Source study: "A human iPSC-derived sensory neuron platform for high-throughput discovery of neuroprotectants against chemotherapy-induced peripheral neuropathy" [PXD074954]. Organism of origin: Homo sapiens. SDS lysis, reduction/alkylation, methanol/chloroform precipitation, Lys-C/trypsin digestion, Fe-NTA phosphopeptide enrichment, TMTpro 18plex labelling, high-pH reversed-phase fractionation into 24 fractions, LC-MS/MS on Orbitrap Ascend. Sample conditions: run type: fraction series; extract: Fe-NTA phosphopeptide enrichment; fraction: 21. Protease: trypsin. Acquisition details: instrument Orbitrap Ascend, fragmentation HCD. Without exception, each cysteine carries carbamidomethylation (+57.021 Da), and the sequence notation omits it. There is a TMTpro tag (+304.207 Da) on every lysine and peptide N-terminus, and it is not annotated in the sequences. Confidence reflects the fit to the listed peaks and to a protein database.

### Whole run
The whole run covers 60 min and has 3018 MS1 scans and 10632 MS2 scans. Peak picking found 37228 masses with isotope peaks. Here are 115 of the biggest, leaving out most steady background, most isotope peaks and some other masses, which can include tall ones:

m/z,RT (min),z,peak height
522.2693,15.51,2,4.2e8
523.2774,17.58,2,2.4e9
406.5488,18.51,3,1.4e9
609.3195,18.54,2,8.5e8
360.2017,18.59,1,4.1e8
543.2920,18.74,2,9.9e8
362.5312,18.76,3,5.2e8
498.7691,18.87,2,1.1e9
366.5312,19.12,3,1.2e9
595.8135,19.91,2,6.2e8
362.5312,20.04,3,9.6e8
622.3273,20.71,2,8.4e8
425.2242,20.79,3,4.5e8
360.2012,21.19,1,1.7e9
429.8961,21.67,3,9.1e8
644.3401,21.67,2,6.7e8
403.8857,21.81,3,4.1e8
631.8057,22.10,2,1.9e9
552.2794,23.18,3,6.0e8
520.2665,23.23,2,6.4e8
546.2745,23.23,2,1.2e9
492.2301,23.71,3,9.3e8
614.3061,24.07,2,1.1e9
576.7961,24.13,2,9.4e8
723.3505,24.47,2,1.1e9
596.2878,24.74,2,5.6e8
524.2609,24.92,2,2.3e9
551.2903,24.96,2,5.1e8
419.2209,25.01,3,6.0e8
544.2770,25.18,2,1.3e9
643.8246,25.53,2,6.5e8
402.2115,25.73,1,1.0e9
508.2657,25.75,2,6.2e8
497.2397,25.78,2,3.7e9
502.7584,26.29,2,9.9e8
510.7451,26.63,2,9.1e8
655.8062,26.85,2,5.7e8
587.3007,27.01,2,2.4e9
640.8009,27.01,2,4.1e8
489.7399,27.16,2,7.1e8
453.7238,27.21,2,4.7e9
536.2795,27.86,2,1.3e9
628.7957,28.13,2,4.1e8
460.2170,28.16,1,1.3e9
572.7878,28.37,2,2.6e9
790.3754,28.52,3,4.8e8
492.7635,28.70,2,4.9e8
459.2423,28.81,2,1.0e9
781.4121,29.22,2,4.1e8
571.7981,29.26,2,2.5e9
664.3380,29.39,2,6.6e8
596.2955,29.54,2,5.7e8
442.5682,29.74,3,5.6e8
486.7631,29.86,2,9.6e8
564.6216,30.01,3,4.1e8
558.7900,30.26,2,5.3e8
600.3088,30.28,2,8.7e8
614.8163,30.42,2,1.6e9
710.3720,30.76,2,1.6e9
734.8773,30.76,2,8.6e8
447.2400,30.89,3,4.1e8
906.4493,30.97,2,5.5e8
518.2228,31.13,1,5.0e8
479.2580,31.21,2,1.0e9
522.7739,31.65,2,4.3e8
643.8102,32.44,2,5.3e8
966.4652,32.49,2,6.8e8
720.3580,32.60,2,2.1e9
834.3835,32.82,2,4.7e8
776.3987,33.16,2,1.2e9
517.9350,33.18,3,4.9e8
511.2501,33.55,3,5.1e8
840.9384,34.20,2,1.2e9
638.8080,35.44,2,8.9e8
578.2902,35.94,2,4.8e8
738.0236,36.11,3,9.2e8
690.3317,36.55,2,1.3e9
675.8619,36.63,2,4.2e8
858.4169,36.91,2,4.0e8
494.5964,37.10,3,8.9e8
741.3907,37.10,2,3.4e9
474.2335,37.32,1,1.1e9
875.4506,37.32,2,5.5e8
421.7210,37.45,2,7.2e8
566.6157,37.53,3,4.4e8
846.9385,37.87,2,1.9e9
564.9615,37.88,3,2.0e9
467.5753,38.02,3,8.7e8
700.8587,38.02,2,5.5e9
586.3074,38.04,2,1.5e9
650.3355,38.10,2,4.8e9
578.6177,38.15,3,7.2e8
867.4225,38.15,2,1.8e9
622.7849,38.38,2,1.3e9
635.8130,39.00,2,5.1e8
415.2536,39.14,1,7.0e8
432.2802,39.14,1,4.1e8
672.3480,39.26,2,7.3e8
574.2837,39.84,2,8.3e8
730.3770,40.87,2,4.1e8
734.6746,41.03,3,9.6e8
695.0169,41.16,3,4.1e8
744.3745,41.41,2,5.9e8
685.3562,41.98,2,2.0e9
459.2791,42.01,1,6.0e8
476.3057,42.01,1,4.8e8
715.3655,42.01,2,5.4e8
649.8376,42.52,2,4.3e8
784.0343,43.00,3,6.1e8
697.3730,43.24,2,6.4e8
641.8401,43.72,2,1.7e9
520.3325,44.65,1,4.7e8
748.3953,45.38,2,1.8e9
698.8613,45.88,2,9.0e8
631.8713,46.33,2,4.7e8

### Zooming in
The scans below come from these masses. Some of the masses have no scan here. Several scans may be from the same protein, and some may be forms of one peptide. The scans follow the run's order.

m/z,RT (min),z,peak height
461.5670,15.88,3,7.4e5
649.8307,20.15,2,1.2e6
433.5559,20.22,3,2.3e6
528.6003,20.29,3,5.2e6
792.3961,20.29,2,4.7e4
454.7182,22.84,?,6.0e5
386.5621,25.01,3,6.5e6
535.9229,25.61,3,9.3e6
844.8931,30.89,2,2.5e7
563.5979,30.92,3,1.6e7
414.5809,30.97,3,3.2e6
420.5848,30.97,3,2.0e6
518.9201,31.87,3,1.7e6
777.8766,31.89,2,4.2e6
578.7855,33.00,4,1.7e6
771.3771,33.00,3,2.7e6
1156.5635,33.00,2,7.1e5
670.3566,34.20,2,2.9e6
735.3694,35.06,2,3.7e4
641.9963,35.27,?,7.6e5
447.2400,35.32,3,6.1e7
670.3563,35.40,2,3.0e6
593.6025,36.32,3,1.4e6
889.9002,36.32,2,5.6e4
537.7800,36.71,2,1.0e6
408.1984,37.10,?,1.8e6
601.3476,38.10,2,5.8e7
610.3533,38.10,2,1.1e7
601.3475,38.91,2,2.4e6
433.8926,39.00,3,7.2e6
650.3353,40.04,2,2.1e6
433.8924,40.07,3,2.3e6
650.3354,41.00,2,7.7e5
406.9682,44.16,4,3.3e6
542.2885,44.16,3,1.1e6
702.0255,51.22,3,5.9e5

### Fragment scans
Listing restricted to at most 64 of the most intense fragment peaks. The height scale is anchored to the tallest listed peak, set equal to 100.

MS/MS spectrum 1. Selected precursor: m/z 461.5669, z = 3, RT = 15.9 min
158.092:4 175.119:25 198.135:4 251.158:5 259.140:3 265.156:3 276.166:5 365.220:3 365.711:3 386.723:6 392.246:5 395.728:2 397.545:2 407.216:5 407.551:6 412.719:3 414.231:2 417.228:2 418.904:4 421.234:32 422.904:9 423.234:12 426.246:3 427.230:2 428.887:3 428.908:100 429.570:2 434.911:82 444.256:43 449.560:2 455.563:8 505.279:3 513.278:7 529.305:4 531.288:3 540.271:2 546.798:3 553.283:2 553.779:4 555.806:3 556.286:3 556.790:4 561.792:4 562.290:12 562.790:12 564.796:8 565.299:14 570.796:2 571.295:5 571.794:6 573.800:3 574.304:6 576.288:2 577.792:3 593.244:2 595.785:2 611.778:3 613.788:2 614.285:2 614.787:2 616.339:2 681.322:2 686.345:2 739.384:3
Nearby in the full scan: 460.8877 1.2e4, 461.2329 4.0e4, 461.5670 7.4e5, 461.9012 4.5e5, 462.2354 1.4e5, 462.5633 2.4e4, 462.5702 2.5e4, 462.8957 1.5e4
Peaks accounted for:
- y1 +R, 175.119
- y2 +T, 276.166
- y4 +PA, 444.256
- b1 +S, 392.246
- b2 +H, 529.305
- b2 2+, 265.156
- b3 +S, 616.339
- b4 2+ +R, 386.723
- y1-NH3, 158.092
- y2-NH3, 259.140
- y4-H2O, 426.246
- y4-NH3, 427.230
- y5-H3PO4, 513.278
- y5-H2O, 593.244
- b5-H3PO4 2+, 421.234
- b7-H3PO4 2+, 505.279
- b8-H3PO4 2+, 555.806
- b8-H2O 2+, 595.785
- parent-H3PO4 3+, 428.908
- parent-H2O 3+, 455.563
Putative peptide: SHSRS(ph)PATR [secure, 99%]
Protein: Serine/arginine repetitive matrix protein 2 (SRRM2, Q9UQ35)

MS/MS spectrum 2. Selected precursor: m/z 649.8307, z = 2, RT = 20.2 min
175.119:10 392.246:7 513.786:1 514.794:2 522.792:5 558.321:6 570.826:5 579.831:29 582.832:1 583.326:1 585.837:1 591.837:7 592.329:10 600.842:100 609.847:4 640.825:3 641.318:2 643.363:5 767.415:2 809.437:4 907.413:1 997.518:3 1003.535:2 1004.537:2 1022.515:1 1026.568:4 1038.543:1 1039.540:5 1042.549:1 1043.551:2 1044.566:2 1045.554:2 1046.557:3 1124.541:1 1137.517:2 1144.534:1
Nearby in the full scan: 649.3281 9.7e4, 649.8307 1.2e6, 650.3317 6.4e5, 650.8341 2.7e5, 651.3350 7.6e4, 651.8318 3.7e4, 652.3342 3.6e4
Peaks accounted for:
- y1 +R, 175.119
- y6, 643.363
- y8 +PS(ph), 907.413
- b1 +S, 392.246
- b8, 1124.541
- y8-H3PO4, 809.437
- b3-H3PO4, 558.321
- b8-H3PO4, 1026.568
- b8-H3PO4 2+, 513.786
- parent-H3PO4 2+, 600.842
- parent-H2O 2+, 640.825
- parent-NH3 2+, 641.318
Putative peptide: SPS(ph)PASGRR [favoured, 75%] or SPS(ph)PQSRR [outside chance, 10%] or something unlisted [outside chance, 15%]
Protein: Serine/arginine repetitive matrix protein 2 (SRRM2, Q9UQ35), if the peptide is right

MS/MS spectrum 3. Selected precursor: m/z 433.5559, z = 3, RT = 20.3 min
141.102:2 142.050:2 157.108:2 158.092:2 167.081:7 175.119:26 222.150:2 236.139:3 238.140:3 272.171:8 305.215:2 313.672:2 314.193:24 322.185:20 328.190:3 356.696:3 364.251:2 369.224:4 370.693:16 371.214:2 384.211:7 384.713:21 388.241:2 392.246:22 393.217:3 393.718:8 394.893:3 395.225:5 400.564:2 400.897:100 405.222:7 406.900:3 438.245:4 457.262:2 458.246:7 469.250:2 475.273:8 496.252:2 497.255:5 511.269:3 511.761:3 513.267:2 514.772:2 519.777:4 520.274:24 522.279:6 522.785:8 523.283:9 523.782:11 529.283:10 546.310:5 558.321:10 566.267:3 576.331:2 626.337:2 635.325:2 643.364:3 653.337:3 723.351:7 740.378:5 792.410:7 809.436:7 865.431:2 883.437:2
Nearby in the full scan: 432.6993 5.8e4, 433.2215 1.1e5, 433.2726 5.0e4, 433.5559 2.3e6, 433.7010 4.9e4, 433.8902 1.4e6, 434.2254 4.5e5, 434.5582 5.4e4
Peaks accounted for:
- y1 +R, 175.119
- y3 +GR, 388.241
- y4 +S, 475.273
- y4 2+, 238.140
- y5 +A, 546.310
- y6 +P, 643.364
- y6 2+, 322.185
- b1 +S, 392.246
- y1-H2O, 157.108
- y1-NH3, 158.092
- y2-NH3, 314.193
- y3-NH3, 371.214
- y4-H2O, 457.262
- y4-NH3, 458.246
- y5-NH3, 529.283
- y6-NH3, 626.337
- y6-NH3 2+, 313.672
- y7-H3PO4 2+, 356.696
- y8-H3PO4, 809.436
- y8-H3PO4 2+, 405.222
- b3-H3PO4, 558.321
- a1, 364.251
- parent-H3PO4 3+, 400.897
- PASGR internal, 469.250
- whole tag, 305.215
Putative peptide: SPS(ph)PASGRR [secure, 99%]
Protein: Serine/arginine repetitive matrix protein 2 (SRRM2, Q9UQ35)

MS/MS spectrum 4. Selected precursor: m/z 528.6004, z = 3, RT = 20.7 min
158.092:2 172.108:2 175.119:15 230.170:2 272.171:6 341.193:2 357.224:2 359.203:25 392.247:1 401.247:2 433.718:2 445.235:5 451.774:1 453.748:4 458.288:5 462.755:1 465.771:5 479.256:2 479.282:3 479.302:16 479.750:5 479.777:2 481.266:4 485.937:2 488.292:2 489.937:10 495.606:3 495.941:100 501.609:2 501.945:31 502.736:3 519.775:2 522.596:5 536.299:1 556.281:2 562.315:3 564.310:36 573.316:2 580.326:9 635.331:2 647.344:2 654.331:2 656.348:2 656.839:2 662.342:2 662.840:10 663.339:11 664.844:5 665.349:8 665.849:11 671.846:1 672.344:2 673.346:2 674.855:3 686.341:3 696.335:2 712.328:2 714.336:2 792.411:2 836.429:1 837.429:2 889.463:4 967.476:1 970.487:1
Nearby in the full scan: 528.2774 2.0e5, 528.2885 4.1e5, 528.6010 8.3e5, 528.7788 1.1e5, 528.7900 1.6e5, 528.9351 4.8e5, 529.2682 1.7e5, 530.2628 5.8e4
Peaks accounted for:
- y1 +R, 175.119
- y3 +PS, 359.203
- y8 2+, 502.736
- b1 +S, 392.247
- b2 +S, 479.282
- b3 +T, 580.326
- b6 2+ +PPR, 465.771
- y1-NH3, 158.092
- y3-H2O, 341.193
- y5-H3PO4, 556.281
- y8-H3PO4 2+, 453.748
- b3-H2O, 562.315
- b8-H3PO4 2+, 564.310
- b10-H3PO4 2+, 656.348
- b10-H2O 2+, 696.335
- parent-H3PO4 3+, 495.941
- parent-H2O 3+, 522.596
Putative peptide: SSTPPRQS(ph)PSR [secure, 99%]
Protein: Serine/arginine repetitive matrix protein 2 (SRRM2, Q9UQ35)

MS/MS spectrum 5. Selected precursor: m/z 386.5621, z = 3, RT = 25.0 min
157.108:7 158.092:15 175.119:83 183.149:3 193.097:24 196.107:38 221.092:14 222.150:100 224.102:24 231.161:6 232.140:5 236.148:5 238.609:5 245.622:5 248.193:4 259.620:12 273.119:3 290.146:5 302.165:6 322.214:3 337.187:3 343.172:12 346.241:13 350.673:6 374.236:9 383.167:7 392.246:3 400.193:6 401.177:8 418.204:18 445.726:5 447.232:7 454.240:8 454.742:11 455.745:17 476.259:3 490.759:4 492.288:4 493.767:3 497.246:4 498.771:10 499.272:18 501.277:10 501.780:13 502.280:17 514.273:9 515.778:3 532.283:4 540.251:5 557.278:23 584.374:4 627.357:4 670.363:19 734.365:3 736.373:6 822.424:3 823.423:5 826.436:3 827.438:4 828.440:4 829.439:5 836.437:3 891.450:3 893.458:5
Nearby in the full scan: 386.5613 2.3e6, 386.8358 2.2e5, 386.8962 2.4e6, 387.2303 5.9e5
Peaks accounted for:
- y1 +R, 175.119
- y2 +D, 290.146
- y3 +Q, 418.204
- b1 +S(-h2o), 374.236
- b3 +PI, 584.374
- b6 2+ +RQD, 492.288
- y1-H2O, 157.108
- y1-NH3, 158.092
- y2-NH3, 273.119
- y3-H2O, 400.193
- y3-NH3, 401.177
- y4-NH3, 557.278
- y5-NH3, 670.363
- a1, 346.241
Putative peptide: S(-h2o)PIRQDR [favoured, 80%] or something unlisted [outside chance, 20%]
Protein: Serine/arginine repetitive matrix protein 2 (SRRM2, Q9UQ35), if the peptide is right

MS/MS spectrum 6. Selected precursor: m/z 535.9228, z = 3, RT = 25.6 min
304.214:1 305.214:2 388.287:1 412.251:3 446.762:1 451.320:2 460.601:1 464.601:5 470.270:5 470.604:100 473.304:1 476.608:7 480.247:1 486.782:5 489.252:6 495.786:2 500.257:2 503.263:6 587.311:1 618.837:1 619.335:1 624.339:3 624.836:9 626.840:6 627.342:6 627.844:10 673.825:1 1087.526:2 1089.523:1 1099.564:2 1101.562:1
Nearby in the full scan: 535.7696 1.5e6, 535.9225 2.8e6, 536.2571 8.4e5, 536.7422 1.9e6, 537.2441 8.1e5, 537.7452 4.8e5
Peaks accounted for:
- y1 +K, 451.320
- y2 2+ +R, 304.214
- y4 2+ +SE, 412.251
- y5-H3PO4 2+, 446.762
- parent-H3PO4 3+, 503.263
- whole tag, 305.214
Putative peptide: S(ph)GSS(ph)SERK [uncertain, 45%] or SGS(ph)S(ph)SERK [outside chance, 35%] or something unlisted [outside chance, 20%]
Protein: Serine/arginine repetitive matrix protein 2 (SRRM2, Q9UQ35), if the peptide is right

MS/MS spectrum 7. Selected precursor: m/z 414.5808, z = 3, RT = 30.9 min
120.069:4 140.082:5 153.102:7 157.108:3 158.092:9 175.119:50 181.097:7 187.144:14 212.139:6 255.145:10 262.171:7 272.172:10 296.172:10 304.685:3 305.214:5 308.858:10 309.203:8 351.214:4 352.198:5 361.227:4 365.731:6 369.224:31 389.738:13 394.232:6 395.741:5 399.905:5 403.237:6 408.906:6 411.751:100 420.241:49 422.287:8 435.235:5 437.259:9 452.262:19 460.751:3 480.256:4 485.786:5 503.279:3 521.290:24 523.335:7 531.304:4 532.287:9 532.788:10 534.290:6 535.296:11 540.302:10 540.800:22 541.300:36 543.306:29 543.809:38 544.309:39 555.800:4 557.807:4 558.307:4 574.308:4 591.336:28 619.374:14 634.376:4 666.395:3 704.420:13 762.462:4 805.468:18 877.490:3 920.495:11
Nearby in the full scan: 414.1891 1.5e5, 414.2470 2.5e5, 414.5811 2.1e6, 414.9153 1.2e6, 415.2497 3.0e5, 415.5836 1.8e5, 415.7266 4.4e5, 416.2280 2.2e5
Peaks accounted for:
- y1 +R, 175.119
- y2 +P, 272.172
- y3 +P, 369.224
- y4 +T(-h2o), 452.262
- y5 2+ +R, 304.685
- y6 2+ +L, 361.227
- y7 2+ +T, 411.751
- b1 +D, 420.241
- b2 +T, 521.290
- b3 +L, 634.376
- b4 2+ +R, 395.741
- b5 2+ +T(-h2o), 437.259
- b6 2+ +P, 485.786
- y1-H2O, 157.108
- y1-NH3, 158.092
- y2-NH3, 255.145
- y3-H2O, 351.214
- y3-NH3, 352.198
- y4-NH3, 435.235
- y5-NH3, 591.336
- y5-NH3 2+, 296.172
- y6-NH3, 704.420
- y7-NH3, 805.468
- y7-NH3 2+, 403.237
- b2-H2O, 503.279
- parent-NH3 3+, 408.906
- T(-h2o)P-CO internal, 153.102
- T(-h2o)P internal, 181.097
- whole tag, 305.214
Putative peptide: DTLRT(-h2o)PPR [probable, 90%]
Protein: Serine/arginine repetitive matrix protein 2 (SRRM2, Q9UQ35)

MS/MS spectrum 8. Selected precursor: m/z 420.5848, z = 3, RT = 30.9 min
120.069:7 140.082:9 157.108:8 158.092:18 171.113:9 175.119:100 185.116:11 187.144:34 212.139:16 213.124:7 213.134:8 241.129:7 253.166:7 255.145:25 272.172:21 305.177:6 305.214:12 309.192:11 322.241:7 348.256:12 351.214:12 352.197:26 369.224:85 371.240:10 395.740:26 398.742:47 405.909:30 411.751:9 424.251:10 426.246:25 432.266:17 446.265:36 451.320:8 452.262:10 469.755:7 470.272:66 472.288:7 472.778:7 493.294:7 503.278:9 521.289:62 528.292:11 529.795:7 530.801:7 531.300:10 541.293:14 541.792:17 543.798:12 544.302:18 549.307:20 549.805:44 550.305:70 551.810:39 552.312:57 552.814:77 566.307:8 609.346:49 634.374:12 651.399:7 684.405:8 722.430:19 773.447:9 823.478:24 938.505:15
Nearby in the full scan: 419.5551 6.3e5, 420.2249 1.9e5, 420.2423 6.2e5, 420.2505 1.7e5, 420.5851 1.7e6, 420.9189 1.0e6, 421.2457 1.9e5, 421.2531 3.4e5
Against scan 7, this peptide measures about 18.01 Da heavier. Shared peaks include scan 7's b2, b3, b4 2+, y1, y2 and y3. Shifted by that mass, divided by the ion's charge: that scan's b5 2+ to 446.265, y4 to 470.272.
Peaks accounted for:
- y1 +R, 175.119
- y2 +P, 272.172
- y3 +P, 369.224
- y3 2+, 185.116
- y4 +T, 470.272
- b2 +DT, 521.289
- b3 +L, 634.374
- b4 2+ +R, 395.740
- b5 2+ +T, 446.265
- y1-H2O, 157.108
- y1-NH3, 158.092
- y2-NH3, 255.145
- y3-H2O, 351.214
- y3-NH3, 352.197
- y4-H2O, 452.262
- y5-NH3, 609.346
- y5-NH3 2+, 305.177
- y6-NH3, 722.430
- y7-NH3, 823.478
- y7-H2O 2+, 411.751
- b2-H2O, 503.278
- b4-NH3, 773.447
- a2, 493.294
- TLR internal, 371.240
- TLRT internal, 472.288
- whole tag, 305.214
Putative peptide: DTLRTPPR [secure, 99%]
Protein: Serine/arginine repetitive matrix protein 2 (SRRM2, Q9UQ35)

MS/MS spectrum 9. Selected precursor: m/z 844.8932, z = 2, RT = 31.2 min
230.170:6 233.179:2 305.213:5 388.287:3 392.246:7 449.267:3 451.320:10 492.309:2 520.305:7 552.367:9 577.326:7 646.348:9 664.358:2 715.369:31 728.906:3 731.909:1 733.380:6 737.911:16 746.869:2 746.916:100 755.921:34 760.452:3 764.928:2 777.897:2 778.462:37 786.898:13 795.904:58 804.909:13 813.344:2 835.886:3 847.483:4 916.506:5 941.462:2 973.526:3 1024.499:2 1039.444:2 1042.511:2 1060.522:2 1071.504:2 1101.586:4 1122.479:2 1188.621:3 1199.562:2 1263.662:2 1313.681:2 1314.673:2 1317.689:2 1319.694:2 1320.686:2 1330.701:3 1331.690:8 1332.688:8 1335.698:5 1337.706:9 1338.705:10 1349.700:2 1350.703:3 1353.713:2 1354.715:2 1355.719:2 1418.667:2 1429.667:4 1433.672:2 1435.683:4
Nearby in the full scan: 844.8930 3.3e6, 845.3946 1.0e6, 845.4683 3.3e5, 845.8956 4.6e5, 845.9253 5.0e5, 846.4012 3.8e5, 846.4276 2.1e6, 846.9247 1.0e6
Peaks accounted for:
- y1 +K, 451.320
- y2 +T, 552.367
- y4 +PE, 778.462
- b1 +S, 392.246
- b2 +G, 449.267
- b3 +A, 520.305
- b4 +G, 577.326
- y4-H2O, 760.452
- y5-H3PO4, 847.483
- y7-H3PO4, 1071.504
- y9-H3PO4, 1199.562
- b5-H3PO4, 646.348
- b6-H3PO4, 813.344
- b8-H3PO4, 1039.444
- a3, 492.309
- parent-H3PO4 2+, 795.904
- parent-H2O 2+, 835.886
- whole tag, 305.213
Putative peptide: SGAGS(ph)S(ph)PETK [secure, 99%]
Protein: Serine/arginine repetitive matrix protein 2 (SRRM2, Q9UQ35)

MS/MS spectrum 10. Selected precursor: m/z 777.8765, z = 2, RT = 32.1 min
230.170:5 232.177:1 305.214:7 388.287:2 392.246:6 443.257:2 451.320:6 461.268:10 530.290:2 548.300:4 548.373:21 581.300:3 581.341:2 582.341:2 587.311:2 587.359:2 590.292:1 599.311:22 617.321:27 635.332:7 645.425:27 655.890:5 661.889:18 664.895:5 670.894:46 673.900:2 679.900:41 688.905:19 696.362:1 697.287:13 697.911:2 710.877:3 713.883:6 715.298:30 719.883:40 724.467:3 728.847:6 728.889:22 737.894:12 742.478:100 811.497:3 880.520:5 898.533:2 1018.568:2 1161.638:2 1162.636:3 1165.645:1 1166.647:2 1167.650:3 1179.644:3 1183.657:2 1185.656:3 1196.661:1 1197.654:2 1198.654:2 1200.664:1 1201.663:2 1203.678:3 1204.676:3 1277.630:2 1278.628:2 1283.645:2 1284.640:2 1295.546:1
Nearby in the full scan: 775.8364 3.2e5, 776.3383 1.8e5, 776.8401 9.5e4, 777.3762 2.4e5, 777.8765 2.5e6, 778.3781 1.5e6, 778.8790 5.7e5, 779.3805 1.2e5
Peaks accounted for:
- y1 +K, 451.320
- y2 +P, 548.373
- y3 +P, 645.425
- y4 +P, 742.478
- b1 +S, 392.246
- y4-H2O, 724.467
- y5-H3PO4, 811.497
- y6-H3PO4, 898.533
- b2-H3PO4, 461.268
- b3-H3PO4, 548.300
- b4-H3PO4, 715.298
- parent-H3PO4 2+, 728.889
- whole tag, 305.214
Putative peptide: SS(ph)SS(ph)PPPK [probable, 90%] or SSS(ph)S(ph)PPPK [outside chance, 5%]
Protein: Serine/arginine repetitive matrix protein 2 (SRRM2, Q9UQ35)

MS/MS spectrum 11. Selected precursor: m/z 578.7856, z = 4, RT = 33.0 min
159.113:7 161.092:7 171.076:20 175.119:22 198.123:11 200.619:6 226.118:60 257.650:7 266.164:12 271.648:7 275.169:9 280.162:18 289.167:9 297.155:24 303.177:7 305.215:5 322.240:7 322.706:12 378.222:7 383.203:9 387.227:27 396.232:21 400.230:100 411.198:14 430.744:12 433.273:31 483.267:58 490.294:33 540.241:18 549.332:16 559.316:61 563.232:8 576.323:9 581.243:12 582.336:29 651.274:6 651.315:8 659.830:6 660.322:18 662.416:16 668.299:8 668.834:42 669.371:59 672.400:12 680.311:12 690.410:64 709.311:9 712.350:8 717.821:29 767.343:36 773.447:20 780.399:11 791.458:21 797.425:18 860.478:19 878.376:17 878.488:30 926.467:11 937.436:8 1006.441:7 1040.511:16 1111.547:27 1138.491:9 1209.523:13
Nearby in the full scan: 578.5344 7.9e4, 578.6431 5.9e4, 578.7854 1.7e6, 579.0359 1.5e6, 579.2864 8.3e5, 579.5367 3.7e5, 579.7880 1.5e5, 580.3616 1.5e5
Peaks accounted for:
- y1 +R, 175.119
- y2 +Q, 303.177
- y3 +P, 400.230
- y3 2+, 200.619
- y4 +T(ph), 581.243
- y5 +V, 680.311
- y6 +S, 767.343
- y9 +NEQ, 1138.491
- y10 +A, 1209.523
- y12 2+ +PQ, 717.821
- b1 +Q, 433.273
- b2 +G, 490.294
- b4 +SI, 690.410
- b5 +T, 791.458
- b6 +S, 878.488
- y3-NH3, 383.203
- y4-H3PO4, 483.267
- y4-H2O, 563.232
- y5-H3PO4, 582.336
- y6-H3PO4, 669.371
- y7-H3PO4, 797.425
- y7-NH3, 878.376
- y8-H3PO4, 926.467
- y8-H2O, 1006.441
- y9-H3PO4, 1040.511
- y10-H3PO4, 1111.547
- y12-H3PO4 2+, 668.834
- y12-NH3 2+, 709.311
- y13-H3PO4 2+, 712.350
- b3-H2O, 559.316
- b4-H2O, 672.400
- b5-H2O, 773.447
- b6-H2O, 860.478
- a3, 549.332
- a4, 662.416
- PQ-CO internal, 198.123
- PQ internal, 226.118
- PQA internal, 297.155
- PQAN internal, 411.198
- PQANE internal, 540.241
- PQANEQ internal, 668.299
- whole tag, 305.215
Putative peptide: QGSITSPQANEQSVT(ph)PQR [secure, 99%]
Protein: Serine/arginine repetitive matrix protein 2 (SRRM2, Q9UQ35)

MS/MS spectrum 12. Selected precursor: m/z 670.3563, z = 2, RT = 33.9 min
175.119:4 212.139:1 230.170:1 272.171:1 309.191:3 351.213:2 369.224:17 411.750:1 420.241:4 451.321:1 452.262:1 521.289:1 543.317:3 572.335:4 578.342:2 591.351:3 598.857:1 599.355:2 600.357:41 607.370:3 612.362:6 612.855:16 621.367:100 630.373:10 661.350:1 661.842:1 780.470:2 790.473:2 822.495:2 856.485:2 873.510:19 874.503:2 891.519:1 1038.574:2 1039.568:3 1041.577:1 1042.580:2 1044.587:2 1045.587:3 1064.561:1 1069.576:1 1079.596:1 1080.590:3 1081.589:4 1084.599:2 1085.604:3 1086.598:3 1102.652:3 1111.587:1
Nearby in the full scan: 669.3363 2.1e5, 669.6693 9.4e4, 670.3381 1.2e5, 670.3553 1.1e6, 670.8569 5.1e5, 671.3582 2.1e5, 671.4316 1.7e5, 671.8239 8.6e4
Against scan 8, the neutral mass is about 79.97 Da heavier. Recurring here: scan 8's b2, y1, y2 and y3.
Peaks accounted for:
- y1 +R, 175.119
- y2 +P, 272.171
- y3 +P, 369.224
- b1 +D, 420.241
- b2 +T, 521.289
- b4 +LR, 790.473
- y3-H2O, 351.213
- y4-H3PO4, 452.262
- y7-H3PO4, 822.495
- y7-H3PO4 2+, 411.750
- b5-H3PO4, 873.510
- parent-H3PO4 2+, 621.367
- parent-H2O 2+, 661.350
- parent-NH3 2+, 661.842
Putative peptide: DTLRT(ph)PPR [secure, 99%]
Protein: Serine/arginine repetitive matrix protein 2 (SRRM2, Q9UQ35)

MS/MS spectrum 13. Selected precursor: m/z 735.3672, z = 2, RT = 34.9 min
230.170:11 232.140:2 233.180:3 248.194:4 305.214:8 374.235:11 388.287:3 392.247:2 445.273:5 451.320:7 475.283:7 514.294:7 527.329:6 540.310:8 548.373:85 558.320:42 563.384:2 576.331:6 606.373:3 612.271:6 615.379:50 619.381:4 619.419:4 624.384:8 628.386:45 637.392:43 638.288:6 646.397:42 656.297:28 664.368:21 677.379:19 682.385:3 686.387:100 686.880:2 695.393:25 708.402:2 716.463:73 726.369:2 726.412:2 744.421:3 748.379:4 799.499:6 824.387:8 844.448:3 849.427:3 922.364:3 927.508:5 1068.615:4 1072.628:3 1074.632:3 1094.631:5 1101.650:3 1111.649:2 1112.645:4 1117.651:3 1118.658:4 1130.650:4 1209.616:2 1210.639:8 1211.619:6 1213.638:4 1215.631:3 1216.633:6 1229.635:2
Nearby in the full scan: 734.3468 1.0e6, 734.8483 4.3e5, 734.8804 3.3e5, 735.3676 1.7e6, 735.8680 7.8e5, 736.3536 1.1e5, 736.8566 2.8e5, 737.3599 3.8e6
Peaks accounted for:
- y1 +K, 451.320
- y2 +P, 548.373
- y4 +PA, 716.463
- b1 +S, 392.247
- b5, 922.364
- y5-H3PO4, 799.499
- b2-H3PO4, 475.283
- b3-H3PO4, 656.297
- b5-H3PO4, 824.387
- parent-H3PO4 2+, 686.387
- parent-H2O 2+, 726.369
- whole tag, 305.214
Putative peptide: ST(ph)T(ph)PAPK [probable, 85%] or S(ph)TT(ph)PAPK [outside chance, 15%]
Protein: Serine/arginine repetitive matrix protein 2 (SRRM2, Q9UQ35)

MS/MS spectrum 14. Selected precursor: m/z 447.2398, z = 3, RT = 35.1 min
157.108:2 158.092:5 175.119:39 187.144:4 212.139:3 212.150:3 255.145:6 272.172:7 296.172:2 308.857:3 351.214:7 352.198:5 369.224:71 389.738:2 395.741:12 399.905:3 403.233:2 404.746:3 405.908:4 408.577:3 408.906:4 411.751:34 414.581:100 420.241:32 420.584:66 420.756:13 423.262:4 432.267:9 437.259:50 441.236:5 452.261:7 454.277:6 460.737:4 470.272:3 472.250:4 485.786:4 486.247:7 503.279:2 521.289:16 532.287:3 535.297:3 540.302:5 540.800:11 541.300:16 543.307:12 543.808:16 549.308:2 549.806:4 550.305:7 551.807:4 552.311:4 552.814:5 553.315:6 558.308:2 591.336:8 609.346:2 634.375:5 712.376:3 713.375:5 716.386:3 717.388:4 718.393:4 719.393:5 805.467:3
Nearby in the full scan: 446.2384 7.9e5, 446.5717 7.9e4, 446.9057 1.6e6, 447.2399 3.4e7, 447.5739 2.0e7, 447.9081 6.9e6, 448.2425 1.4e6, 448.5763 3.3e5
Same neutral mass as scan 12, in a different charge state. Shared peaks include that scan's b1, b2, y1, y2 and y3.
Peaks accounted for:
- y1 +R, 175.119
- y2 +P, 272.172
- y3 +P, 369.224
- y7 2+, 460.737
- b1 +D, 420.241
- b2 +T, 521.289
- b3 +L, 634.375
- b4 2+ +R, 395.741
- b5 2+ +T(ph), 486.247
- y1-H2O, 157.108
- y1-NH3, 158.092
- y2-NH3, 255.145
- y3-H2O, 351.214
- y3-NH3, 352.198
- y4-H3PO4, 452.261
- y7-H3PO4 2+, 411.751
- b2-H2O, 503.279
- b5-H3PO4 2+, 437.259
- b6-H3PO4 2+, 485.786
- parent-H3PO4 3+, 414.581
- parent-H2O 3+, 441.236
Putative peptide: DTLRT(ph)PPR [secure, 99%]
Protein: Serine/arginine repetitive matrix protein 2 (SRRM2, Q9UQ35)

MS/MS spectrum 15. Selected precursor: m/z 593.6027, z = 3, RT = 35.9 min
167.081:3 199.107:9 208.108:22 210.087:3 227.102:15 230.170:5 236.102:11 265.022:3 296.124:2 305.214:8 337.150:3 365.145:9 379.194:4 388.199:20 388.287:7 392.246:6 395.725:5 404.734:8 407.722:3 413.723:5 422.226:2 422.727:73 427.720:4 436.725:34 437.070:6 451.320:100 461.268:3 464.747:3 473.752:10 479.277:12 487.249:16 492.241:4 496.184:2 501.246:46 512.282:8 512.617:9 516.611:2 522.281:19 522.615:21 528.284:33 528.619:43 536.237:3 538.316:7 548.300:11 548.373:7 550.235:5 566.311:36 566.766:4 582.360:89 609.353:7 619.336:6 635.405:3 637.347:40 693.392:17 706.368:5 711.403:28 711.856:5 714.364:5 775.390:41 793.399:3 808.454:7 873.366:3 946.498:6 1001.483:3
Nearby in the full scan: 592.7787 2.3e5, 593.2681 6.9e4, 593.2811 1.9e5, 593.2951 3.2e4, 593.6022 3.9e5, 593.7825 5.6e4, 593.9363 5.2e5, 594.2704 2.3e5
Peaks accounted for:
- y1 +K, 451.320
- y2 +M, 582.360
- y3 +E, 711.403
- y4 +P, 808.454
- y4 2+, 404.734
- b1 +S, 392.246
- b2 +S, 479.277
- b3 +S, 566.311
- b4 +A, 637.347
- y3-H2O, 693.392
- y4-H2O 2+, 395.725
- b2-H2O, 461.268
- b3-H2O, 548.300
- b4-H2O, 619.336
- b5-H3PO4, 706.368
- b6-H3PO4, 873.366
- a3, 538.316
- a4, 609.353
- PE-CO internal, 199.107
- PE internal, 227.102
- whole tag, 305.214
Putative peptide: SSSAS(ph)S(ph)PEMK [secure, 99%]
Protein: Serine/arginine repetitive matrix protein 2 (SRRM2, Q9UQ35)

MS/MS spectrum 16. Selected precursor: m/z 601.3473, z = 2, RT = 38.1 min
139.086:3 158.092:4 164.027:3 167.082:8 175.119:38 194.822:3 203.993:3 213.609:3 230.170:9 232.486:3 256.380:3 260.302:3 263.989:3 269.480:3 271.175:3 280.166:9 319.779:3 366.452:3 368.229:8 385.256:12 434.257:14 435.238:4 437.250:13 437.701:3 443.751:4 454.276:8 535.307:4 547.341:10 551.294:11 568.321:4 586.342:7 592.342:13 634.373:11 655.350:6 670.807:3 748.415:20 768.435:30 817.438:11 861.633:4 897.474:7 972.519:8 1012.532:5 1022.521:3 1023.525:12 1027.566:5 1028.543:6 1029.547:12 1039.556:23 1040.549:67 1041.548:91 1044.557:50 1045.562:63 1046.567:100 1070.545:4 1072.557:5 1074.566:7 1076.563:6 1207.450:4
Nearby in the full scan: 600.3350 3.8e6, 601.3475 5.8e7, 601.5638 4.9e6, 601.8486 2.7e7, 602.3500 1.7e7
Peaks accounted for:
- y1 +R, 175.119
- y3 +PL, 385.256
- y4 +S(-h2o), 454.276
- y5 +N, 568.321
- y6 +S, 655.350
- y7 +L, 768.435
- b1 +E, 434.257
- b2 +L, 547.341
- b3 +S, 634.373
- b4 +N, 748.415
- b5 +S(-h2o), 817.438
- b7 +PL, 1027.566
- y1-NH3, 158.092
- y2-NH3, 271.175
- y3-NH3, 368.229
- y4-NH3, 437.250
- y5-NH3, 551.294
- parent-H2O 2+, 592.342
- S(-h2o)PL internal, 280.166
Putative peptide: ELSNS(-h2o)PLR [probable, 90%]
Protein: Serine/arginine repetitive matrix protein 2 (SRRM2, Q9UQ35)

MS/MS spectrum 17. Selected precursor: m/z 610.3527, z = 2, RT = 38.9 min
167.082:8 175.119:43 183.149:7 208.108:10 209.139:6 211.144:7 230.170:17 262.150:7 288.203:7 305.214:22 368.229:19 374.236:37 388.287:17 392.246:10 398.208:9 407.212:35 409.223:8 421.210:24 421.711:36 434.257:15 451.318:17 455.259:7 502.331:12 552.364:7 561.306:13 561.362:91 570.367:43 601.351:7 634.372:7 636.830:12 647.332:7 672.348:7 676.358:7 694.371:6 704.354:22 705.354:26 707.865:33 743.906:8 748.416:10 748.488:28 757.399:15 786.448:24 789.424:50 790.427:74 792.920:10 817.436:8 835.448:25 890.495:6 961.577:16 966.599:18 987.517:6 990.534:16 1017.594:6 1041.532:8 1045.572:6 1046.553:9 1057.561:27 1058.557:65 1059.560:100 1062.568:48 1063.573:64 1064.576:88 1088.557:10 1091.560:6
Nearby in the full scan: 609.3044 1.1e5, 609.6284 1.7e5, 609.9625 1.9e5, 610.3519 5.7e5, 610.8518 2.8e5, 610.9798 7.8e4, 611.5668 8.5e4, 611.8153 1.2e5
Against scan 16, the neutral mass is about 18.01 Da heavier. The peaks in common include scan 16's b1, b3, b4 and y1. Moved by the same mass: scan 16's b5 to 835.448, y7 to 786.448.
Peaks accounted for:
- y1 +R, 175.119
- y2 +L, 288.203
- y7, 786.448
- b1 +E, 434.257
- b3 +LS, 634.372
- b4 +N, 748.416
- b5 +S, 835.448
- y3-NH3, 368.229
- y4-NH3, 455.259
- b5-H2O, 817.436
- parent-H2O 2+, 601.351
- whole tag, 305.214
Putative peptide: ELSNSPLR [probable, 90%]
Protein: Serine/arginine repetitive matrix protein 2 (SRRM2, Q9UQ35)

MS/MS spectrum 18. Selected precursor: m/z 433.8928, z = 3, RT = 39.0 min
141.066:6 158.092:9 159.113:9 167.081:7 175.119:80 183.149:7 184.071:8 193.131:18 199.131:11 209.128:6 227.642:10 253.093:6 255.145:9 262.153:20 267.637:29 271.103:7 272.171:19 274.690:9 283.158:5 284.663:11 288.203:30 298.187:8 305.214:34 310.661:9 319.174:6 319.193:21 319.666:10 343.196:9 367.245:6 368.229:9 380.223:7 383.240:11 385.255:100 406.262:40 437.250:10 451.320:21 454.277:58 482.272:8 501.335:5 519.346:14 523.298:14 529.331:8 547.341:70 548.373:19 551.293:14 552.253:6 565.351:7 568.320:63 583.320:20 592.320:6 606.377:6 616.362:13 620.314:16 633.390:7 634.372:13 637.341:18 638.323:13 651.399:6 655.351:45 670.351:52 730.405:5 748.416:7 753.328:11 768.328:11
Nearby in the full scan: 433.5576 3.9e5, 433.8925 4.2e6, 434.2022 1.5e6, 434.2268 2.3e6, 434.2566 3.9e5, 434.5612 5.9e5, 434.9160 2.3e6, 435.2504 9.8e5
Compared with scan 17, the neutral mass is about 79.97 Da heavier. The peaks in common include scan 17's b3, b4, y1 and y2.
Peaks accounted for:
- y1 +R, 175.119
- y2 +L, 288.203
- y3 +P, 385.255
- y3 2+, 193.131
- y4 +S(ph), 552.253
- y6 +SN, 753.328
- b2 +EL, 547.341
- b3 +S, 634.372
- b4 +N, 748.416
- y1-NH3, 158.092
- y3-H2O, 367.245
- y3-NH3, 368.229
- y4-H3PO4, 454.277
- y4-H3PO4 2+, 227.642
- y5-H3PO4, 568.320
- y5-H3PO4 2+, 284.663
- y6-H3PO4, 655.351
- b2-H2O, 529.331
- b3-H2O, 616.362
- b4-H2O, 730.405
- a1, 406.262
- a2, 519.346
- a3, 606.377
- whole tag, 305.214
Putative peptide: ELSNS(ph)PLR [secure, 99%]
Protein: Serine/arginine repetitive matrix protein 2 (SRRM2, Q9UQ35)

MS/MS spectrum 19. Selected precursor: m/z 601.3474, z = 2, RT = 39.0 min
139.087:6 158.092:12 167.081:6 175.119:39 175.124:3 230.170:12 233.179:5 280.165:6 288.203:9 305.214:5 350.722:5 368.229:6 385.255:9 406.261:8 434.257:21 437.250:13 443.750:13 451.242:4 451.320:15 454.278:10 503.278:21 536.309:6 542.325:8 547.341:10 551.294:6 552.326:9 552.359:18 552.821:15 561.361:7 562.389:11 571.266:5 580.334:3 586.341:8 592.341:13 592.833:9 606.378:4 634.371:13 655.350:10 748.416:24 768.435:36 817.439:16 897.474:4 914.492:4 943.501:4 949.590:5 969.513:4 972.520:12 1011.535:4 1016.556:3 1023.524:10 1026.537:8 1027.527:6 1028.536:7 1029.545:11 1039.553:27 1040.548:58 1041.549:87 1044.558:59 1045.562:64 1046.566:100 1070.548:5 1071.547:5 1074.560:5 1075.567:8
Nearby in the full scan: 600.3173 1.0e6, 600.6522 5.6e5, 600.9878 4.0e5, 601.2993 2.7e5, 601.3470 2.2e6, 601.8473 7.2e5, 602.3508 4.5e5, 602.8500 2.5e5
The same precursor as scan 16. The peaks in common include scan 16's b3, b4, b5, y1, y3, y4, y6 and y7.
Peaks accounted for:
- y1 +R, 175.119
- y2 +L, 288.203
- y3 +P, 385.255
- y4 +S(-h2o), 454.278
- y6 +SN, 655.350
- y7 +L, 768.435
- b1 +E, 434.257
- b2 +L, 547.341
- b3 +S, 634.371
- b4 +N, 748.416
- b5 +S(-h2o), 817.439
- b6 +P, 914.492
- y1-NH3, 158.092
- y3-NH3, 368.229
- y4-NH3, 437.250
- y5-NH3, 551.294
- a1, 406.261
- a3, 606.378
- parent-H2O 2+, 592.341
- parent-NH3 2+, 592.833
- S(-h2o)PL internal, 280.165
- whole tag, 305.214
Putative peptide: ELSNS(-h2o)PLR [probable, 90%]
Protein: Serine/arginine repetitive matrix protein 2 (SRRM2, Q9UQ35)

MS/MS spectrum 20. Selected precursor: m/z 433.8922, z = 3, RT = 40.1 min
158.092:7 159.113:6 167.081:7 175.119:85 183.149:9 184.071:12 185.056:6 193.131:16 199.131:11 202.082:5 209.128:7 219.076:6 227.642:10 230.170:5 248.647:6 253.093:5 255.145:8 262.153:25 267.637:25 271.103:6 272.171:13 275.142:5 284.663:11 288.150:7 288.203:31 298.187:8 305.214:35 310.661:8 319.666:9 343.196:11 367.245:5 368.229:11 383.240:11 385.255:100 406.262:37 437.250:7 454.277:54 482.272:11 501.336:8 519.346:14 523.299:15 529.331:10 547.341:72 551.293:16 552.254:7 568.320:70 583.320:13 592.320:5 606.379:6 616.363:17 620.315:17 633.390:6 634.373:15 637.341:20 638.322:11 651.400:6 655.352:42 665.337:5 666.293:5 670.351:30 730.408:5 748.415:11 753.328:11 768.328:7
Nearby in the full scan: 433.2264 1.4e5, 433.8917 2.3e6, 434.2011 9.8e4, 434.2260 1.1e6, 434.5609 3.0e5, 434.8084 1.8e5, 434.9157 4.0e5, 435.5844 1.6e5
Same precursor as scan 18. Recurring here: scan 18's b3, b4, y1, y2, y3, y3 2+, y4 and y6.
Peaks accounted for:
- y1 +R, 175.119
- y2 +L, 288.203
- y3 +P, 385.255
- y3 2+, 193.131
- y4 +S(ph), 552.254
- y5 +N, 666.293
- y6 +S, 753.328
- b2 +EL, 547.341
- b3 +S, 634.373
- b4 +N, 748.415
- y1-NH3, 158.092
- y3-H2O, 367.245
- y3-NH3, 368.229
- y4-H3PO4, 454.277
- y4-H3PO4 2+, 227.642
- y5-H3PO4, 568.320
- y5-H3PO4 2+, 284.663
- y6-H3PO4, 655.352
- b2-H2O, 529.331
- b3-H2O, 616.363
- b4-H2O, 730.408
- a1, 406.262
- a2, 519.346
- a3, 606.379
- SN-H2O internal, 184.071
- SN internal, 202.082
- whole tag, 305.214
Putative peptide: ELSNS(ph)PLR [secure, 99%]
Protein: Serine/arginine repetitive matrix protein 2 (SRRM2, Q9UQ35)

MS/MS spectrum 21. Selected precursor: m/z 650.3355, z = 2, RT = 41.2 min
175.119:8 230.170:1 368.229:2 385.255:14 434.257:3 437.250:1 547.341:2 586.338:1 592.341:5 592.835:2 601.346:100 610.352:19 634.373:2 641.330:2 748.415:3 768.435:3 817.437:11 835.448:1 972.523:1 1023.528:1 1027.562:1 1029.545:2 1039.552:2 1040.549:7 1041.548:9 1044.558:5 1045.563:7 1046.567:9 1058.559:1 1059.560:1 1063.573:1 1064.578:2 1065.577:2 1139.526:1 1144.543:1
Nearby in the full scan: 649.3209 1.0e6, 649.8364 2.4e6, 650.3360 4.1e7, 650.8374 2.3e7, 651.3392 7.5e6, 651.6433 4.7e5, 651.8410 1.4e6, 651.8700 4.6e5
The same neutral mass as scan 18, in a different charge state, but 2 min later. Shared peaks include scan 18's b2, b3, b4, y1 and y3.
Peaks accounted for:
- y1 +R, 175.119
- y3 +PL, 385.255
- b1 +E, 434.257
- b2 +L, 547.341
- b3 +S, 634.373
- b4 +N, 748.415
- y3-NH3, 368.229
- y7-H3PO4, 768.435
- b5-H3PO4, 817.437
- parent-H3PO4 2+, 601.346
- parent-H2O 2+, 641.330
Putative peptide: ELSNS(ph)PLR [secure, 99%]
Protein: Serine/arginine repetitive matrix protein 2 (SRRM2, Q9UQ35)

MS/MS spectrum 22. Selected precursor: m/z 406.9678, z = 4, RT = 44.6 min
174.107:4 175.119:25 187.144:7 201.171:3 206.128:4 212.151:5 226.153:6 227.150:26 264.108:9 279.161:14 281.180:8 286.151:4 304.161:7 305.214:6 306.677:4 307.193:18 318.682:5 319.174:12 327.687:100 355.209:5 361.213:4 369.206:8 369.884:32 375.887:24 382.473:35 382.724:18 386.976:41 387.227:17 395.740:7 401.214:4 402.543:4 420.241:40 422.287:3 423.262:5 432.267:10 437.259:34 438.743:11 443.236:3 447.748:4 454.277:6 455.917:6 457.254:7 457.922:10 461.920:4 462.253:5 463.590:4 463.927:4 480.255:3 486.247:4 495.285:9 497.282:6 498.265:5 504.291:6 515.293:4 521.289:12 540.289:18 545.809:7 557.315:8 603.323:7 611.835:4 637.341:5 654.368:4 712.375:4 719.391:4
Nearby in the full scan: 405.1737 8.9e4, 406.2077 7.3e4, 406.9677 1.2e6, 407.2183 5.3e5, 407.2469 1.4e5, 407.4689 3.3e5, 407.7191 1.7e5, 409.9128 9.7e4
Compared with scan 12, the neutral mass is about 285.14 Da heavier. The peaks in common include that scan's b1, b2 and y1. Moved by the same mass: that scan's y2 to 557.315 (y4 here), y3 to 654.368 (y5 here).
Peaks accounted for:
- y1 +R, 175.119
- y2 +E, 304.161
- y4 +PR, 557.315
- y4 2+, 279.161
- y5 +P, 654.368
- y5 2+, 327.687
- y9 3+, 402.543
- b1 +D, 420.241
- b2 +T, 521.289
- b4 2+ +LR, 395.740
- b5 2+ +T(ph), 486.247
- y2-H2O, 286.151
- y3-NH3, 443.236
- y4-NH3, 540.289
- y5-NH3, 637.341
- y5-H2O 2+, 318.682
- y5-NH3 2+, 319.174
- y6-H3PO4 2+, 369.206
- b4-NH3 2+, 387.227
- b5-H3PO4 2+, 437.259
- parent-H3PO4 4+, 382.473
- PPRE internal, 480.255
- whole tag, 305.214
- parent-H3PO4 4+ isotope, 382.724
Putative peptide: DTLRT(ph)PPRER [secure, 99%]
Protein: Serine/arginine repetitive matrix protein 2 (SRRM2, Q9UQ35)

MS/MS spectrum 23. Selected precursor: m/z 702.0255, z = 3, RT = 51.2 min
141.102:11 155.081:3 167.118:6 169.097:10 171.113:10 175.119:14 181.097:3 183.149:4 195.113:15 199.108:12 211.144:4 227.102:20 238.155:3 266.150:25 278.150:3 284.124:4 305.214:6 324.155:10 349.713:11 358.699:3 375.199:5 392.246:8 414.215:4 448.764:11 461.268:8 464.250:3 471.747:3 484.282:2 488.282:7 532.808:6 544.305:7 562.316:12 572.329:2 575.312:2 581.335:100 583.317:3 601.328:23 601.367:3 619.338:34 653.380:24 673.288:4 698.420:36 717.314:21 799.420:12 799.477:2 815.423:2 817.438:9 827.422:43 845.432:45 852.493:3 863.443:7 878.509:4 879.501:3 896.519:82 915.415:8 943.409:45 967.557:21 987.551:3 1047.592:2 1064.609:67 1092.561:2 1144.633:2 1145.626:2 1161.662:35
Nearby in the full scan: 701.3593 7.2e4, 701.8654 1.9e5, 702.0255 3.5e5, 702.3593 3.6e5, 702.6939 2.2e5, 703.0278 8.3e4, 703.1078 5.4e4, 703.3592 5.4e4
Peaks accounted for:
- y1 +R, 175.119
- y3 +AE, 375.199
- y4 +L, 488.282
- y5 +L, 601.367
- y6 +P, 698.420
- y6 2+, 349.713
- y8 +PT, 896.519
- y8 2+, 448.764
- y9 +A, 967.557
- y9 2+, 484.282
- y10 +P, 1064.609
- y10 2+, 532.808
- y11 +P, 1161.662
- y11 2+, 581.335
- b1 +S, 392.246
- b4 +S(ph)TG, 717.314
- b6 +PE, 943.409
- y8-H2O, 878.509
- y8-NH3, 879.501
- y10-NH3, 1047.592
- y11-NH3, 1144.633
- y11-H2O 2+, 572.329
- b2-H3PO4, 461.268
- b3-H3PO4, 562.316
- b4-H3PO4, 619.338
- b6-H3PO4, 845.432
- a6, 915.415
- PA-CO internal, 141.102
- GP internal, 155.081
- PP-CO internal, 167.118
- PA internal, 169.097
- PT-CO internal, 171.113
- PT-H2O internal, 181.097
- PL-CO internal, 183.149
- PP internal, 195.113
- PT internal, 199.108
- PL internal, 211.144
- PE internal, 227.102
- PPA internal, 266.150
- GPE internal, 284.124
- PEP internal, 324.155
- PPAPT internal, 464.250
- whole tag, 305.214
Putative peptide: SS(ph)TGPEPPAPTPLLAER [favoured, 75%] or SST(ph)GPEPPAPTPLLAER [outside chance, 20%]
Protein: Serine/arginine repetitive matrix protein 2 (SRRM2, Q9UQ35)

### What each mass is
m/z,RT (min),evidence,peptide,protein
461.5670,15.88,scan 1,SHSRS(ph)PATR,SRRM2
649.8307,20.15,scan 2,SPS(ph)PASGRR (uncertain),"SRRM2, if the peptide is right"
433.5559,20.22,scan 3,SPS(ph)PASGRR,SRRM2
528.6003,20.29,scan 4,SSTPPRQS(ph)PSR,SRRM2
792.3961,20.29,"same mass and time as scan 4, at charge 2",SSTPPRQS(ph)PSR,SRRM2
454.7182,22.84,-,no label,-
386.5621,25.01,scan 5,S(-h2o)PIRQDR (uncertain),"SRRM2, if the peptide is right"
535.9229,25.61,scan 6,S(ph)GSS(ph)SERK (only a guess),"SRRM2, if the peptide is right"
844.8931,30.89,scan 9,SGAGS(ph)S(ph)PETK,SRRM2
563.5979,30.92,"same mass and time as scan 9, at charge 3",SGAGS(ph)S(ph)PETK,SRRM2
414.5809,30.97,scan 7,DTLRT(-h2o)PPR,SRRM2
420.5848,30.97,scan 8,DTLRTPPR,SRRM2
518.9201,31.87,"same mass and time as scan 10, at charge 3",SS(ph)SS(ph)PPPK (site uncertain),SRRM2
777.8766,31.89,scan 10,SS(ph)SS(ph)PPPK (site uncertain),SRRM2
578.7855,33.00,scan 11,QGSITSPQANEQSVT(ph)PQR,SRRM2
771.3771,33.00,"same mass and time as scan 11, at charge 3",QGSITSPQANEQSVT(ph)PQR,SRRM2
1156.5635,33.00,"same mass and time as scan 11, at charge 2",QGSITSPQANEQSVT(ph)PQR,SRRM2
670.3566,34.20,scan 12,DTLRT(ph)PPR,SRRM2
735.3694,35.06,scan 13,ST(ph)T(ph)PAPK (site uncertain),SRRM2
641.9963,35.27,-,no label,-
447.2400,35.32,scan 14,DTLRT(ph)PPR,SRRM2
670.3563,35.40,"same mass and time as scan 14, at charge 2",DTLRT(ph)PPR,SRRM2
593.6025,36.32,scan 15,SSSAS(ph)S(ph)PEMK,SRRM2
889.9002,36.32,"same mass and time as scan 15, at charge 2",SSSAS(ph)S(ph)PEMK,SRRM2
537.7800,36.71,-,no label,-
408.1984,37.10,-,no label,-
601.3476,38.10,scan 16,ELSNS(-h2o)PLR,SRRM2
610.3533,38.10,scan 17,ELSNSPLR,SRRM2
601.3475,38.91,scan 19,ELSNS(-h2o)PLR,SRRM2
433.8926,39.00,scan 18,ELSNS(ph)PLR,SRRM2
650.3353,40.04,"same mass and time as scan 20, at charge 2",ELSNS(ph)PLR,SRRM2
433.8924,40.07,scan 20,ELSNS(ph)PLR,SRRM2
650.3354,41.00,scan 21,ELSNS(ph)PLR,SRRM2
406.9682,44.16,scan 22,DTLRT(ph)PPRER,SRRM2
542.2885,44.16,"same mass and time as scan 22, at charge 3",DTLRT(ph)PPRER,SRRM2
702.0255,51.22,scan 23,SS(ph)TGPEPPAPTPLLAER (site uncertain),SRRM2

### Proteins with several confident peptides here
- Scans 1, 3, 4, 7, 8, 9, 10, 11, 12, 13, 14, 15, 16, 17, 18, 19, 20, 21, 22 and 23: 12 peptides of Serine/arginine repetitive matrix protein 2 (SRRM2, Q9UQ35). These scans cover residues 250-256, 295-303, 357-373, 562-570, 817-824, 852-869, 901-911, 1204-1223, 1316-1323 and 1419-1428 of its 2752 residues. Scans 2, 5 and 6 may belong here too.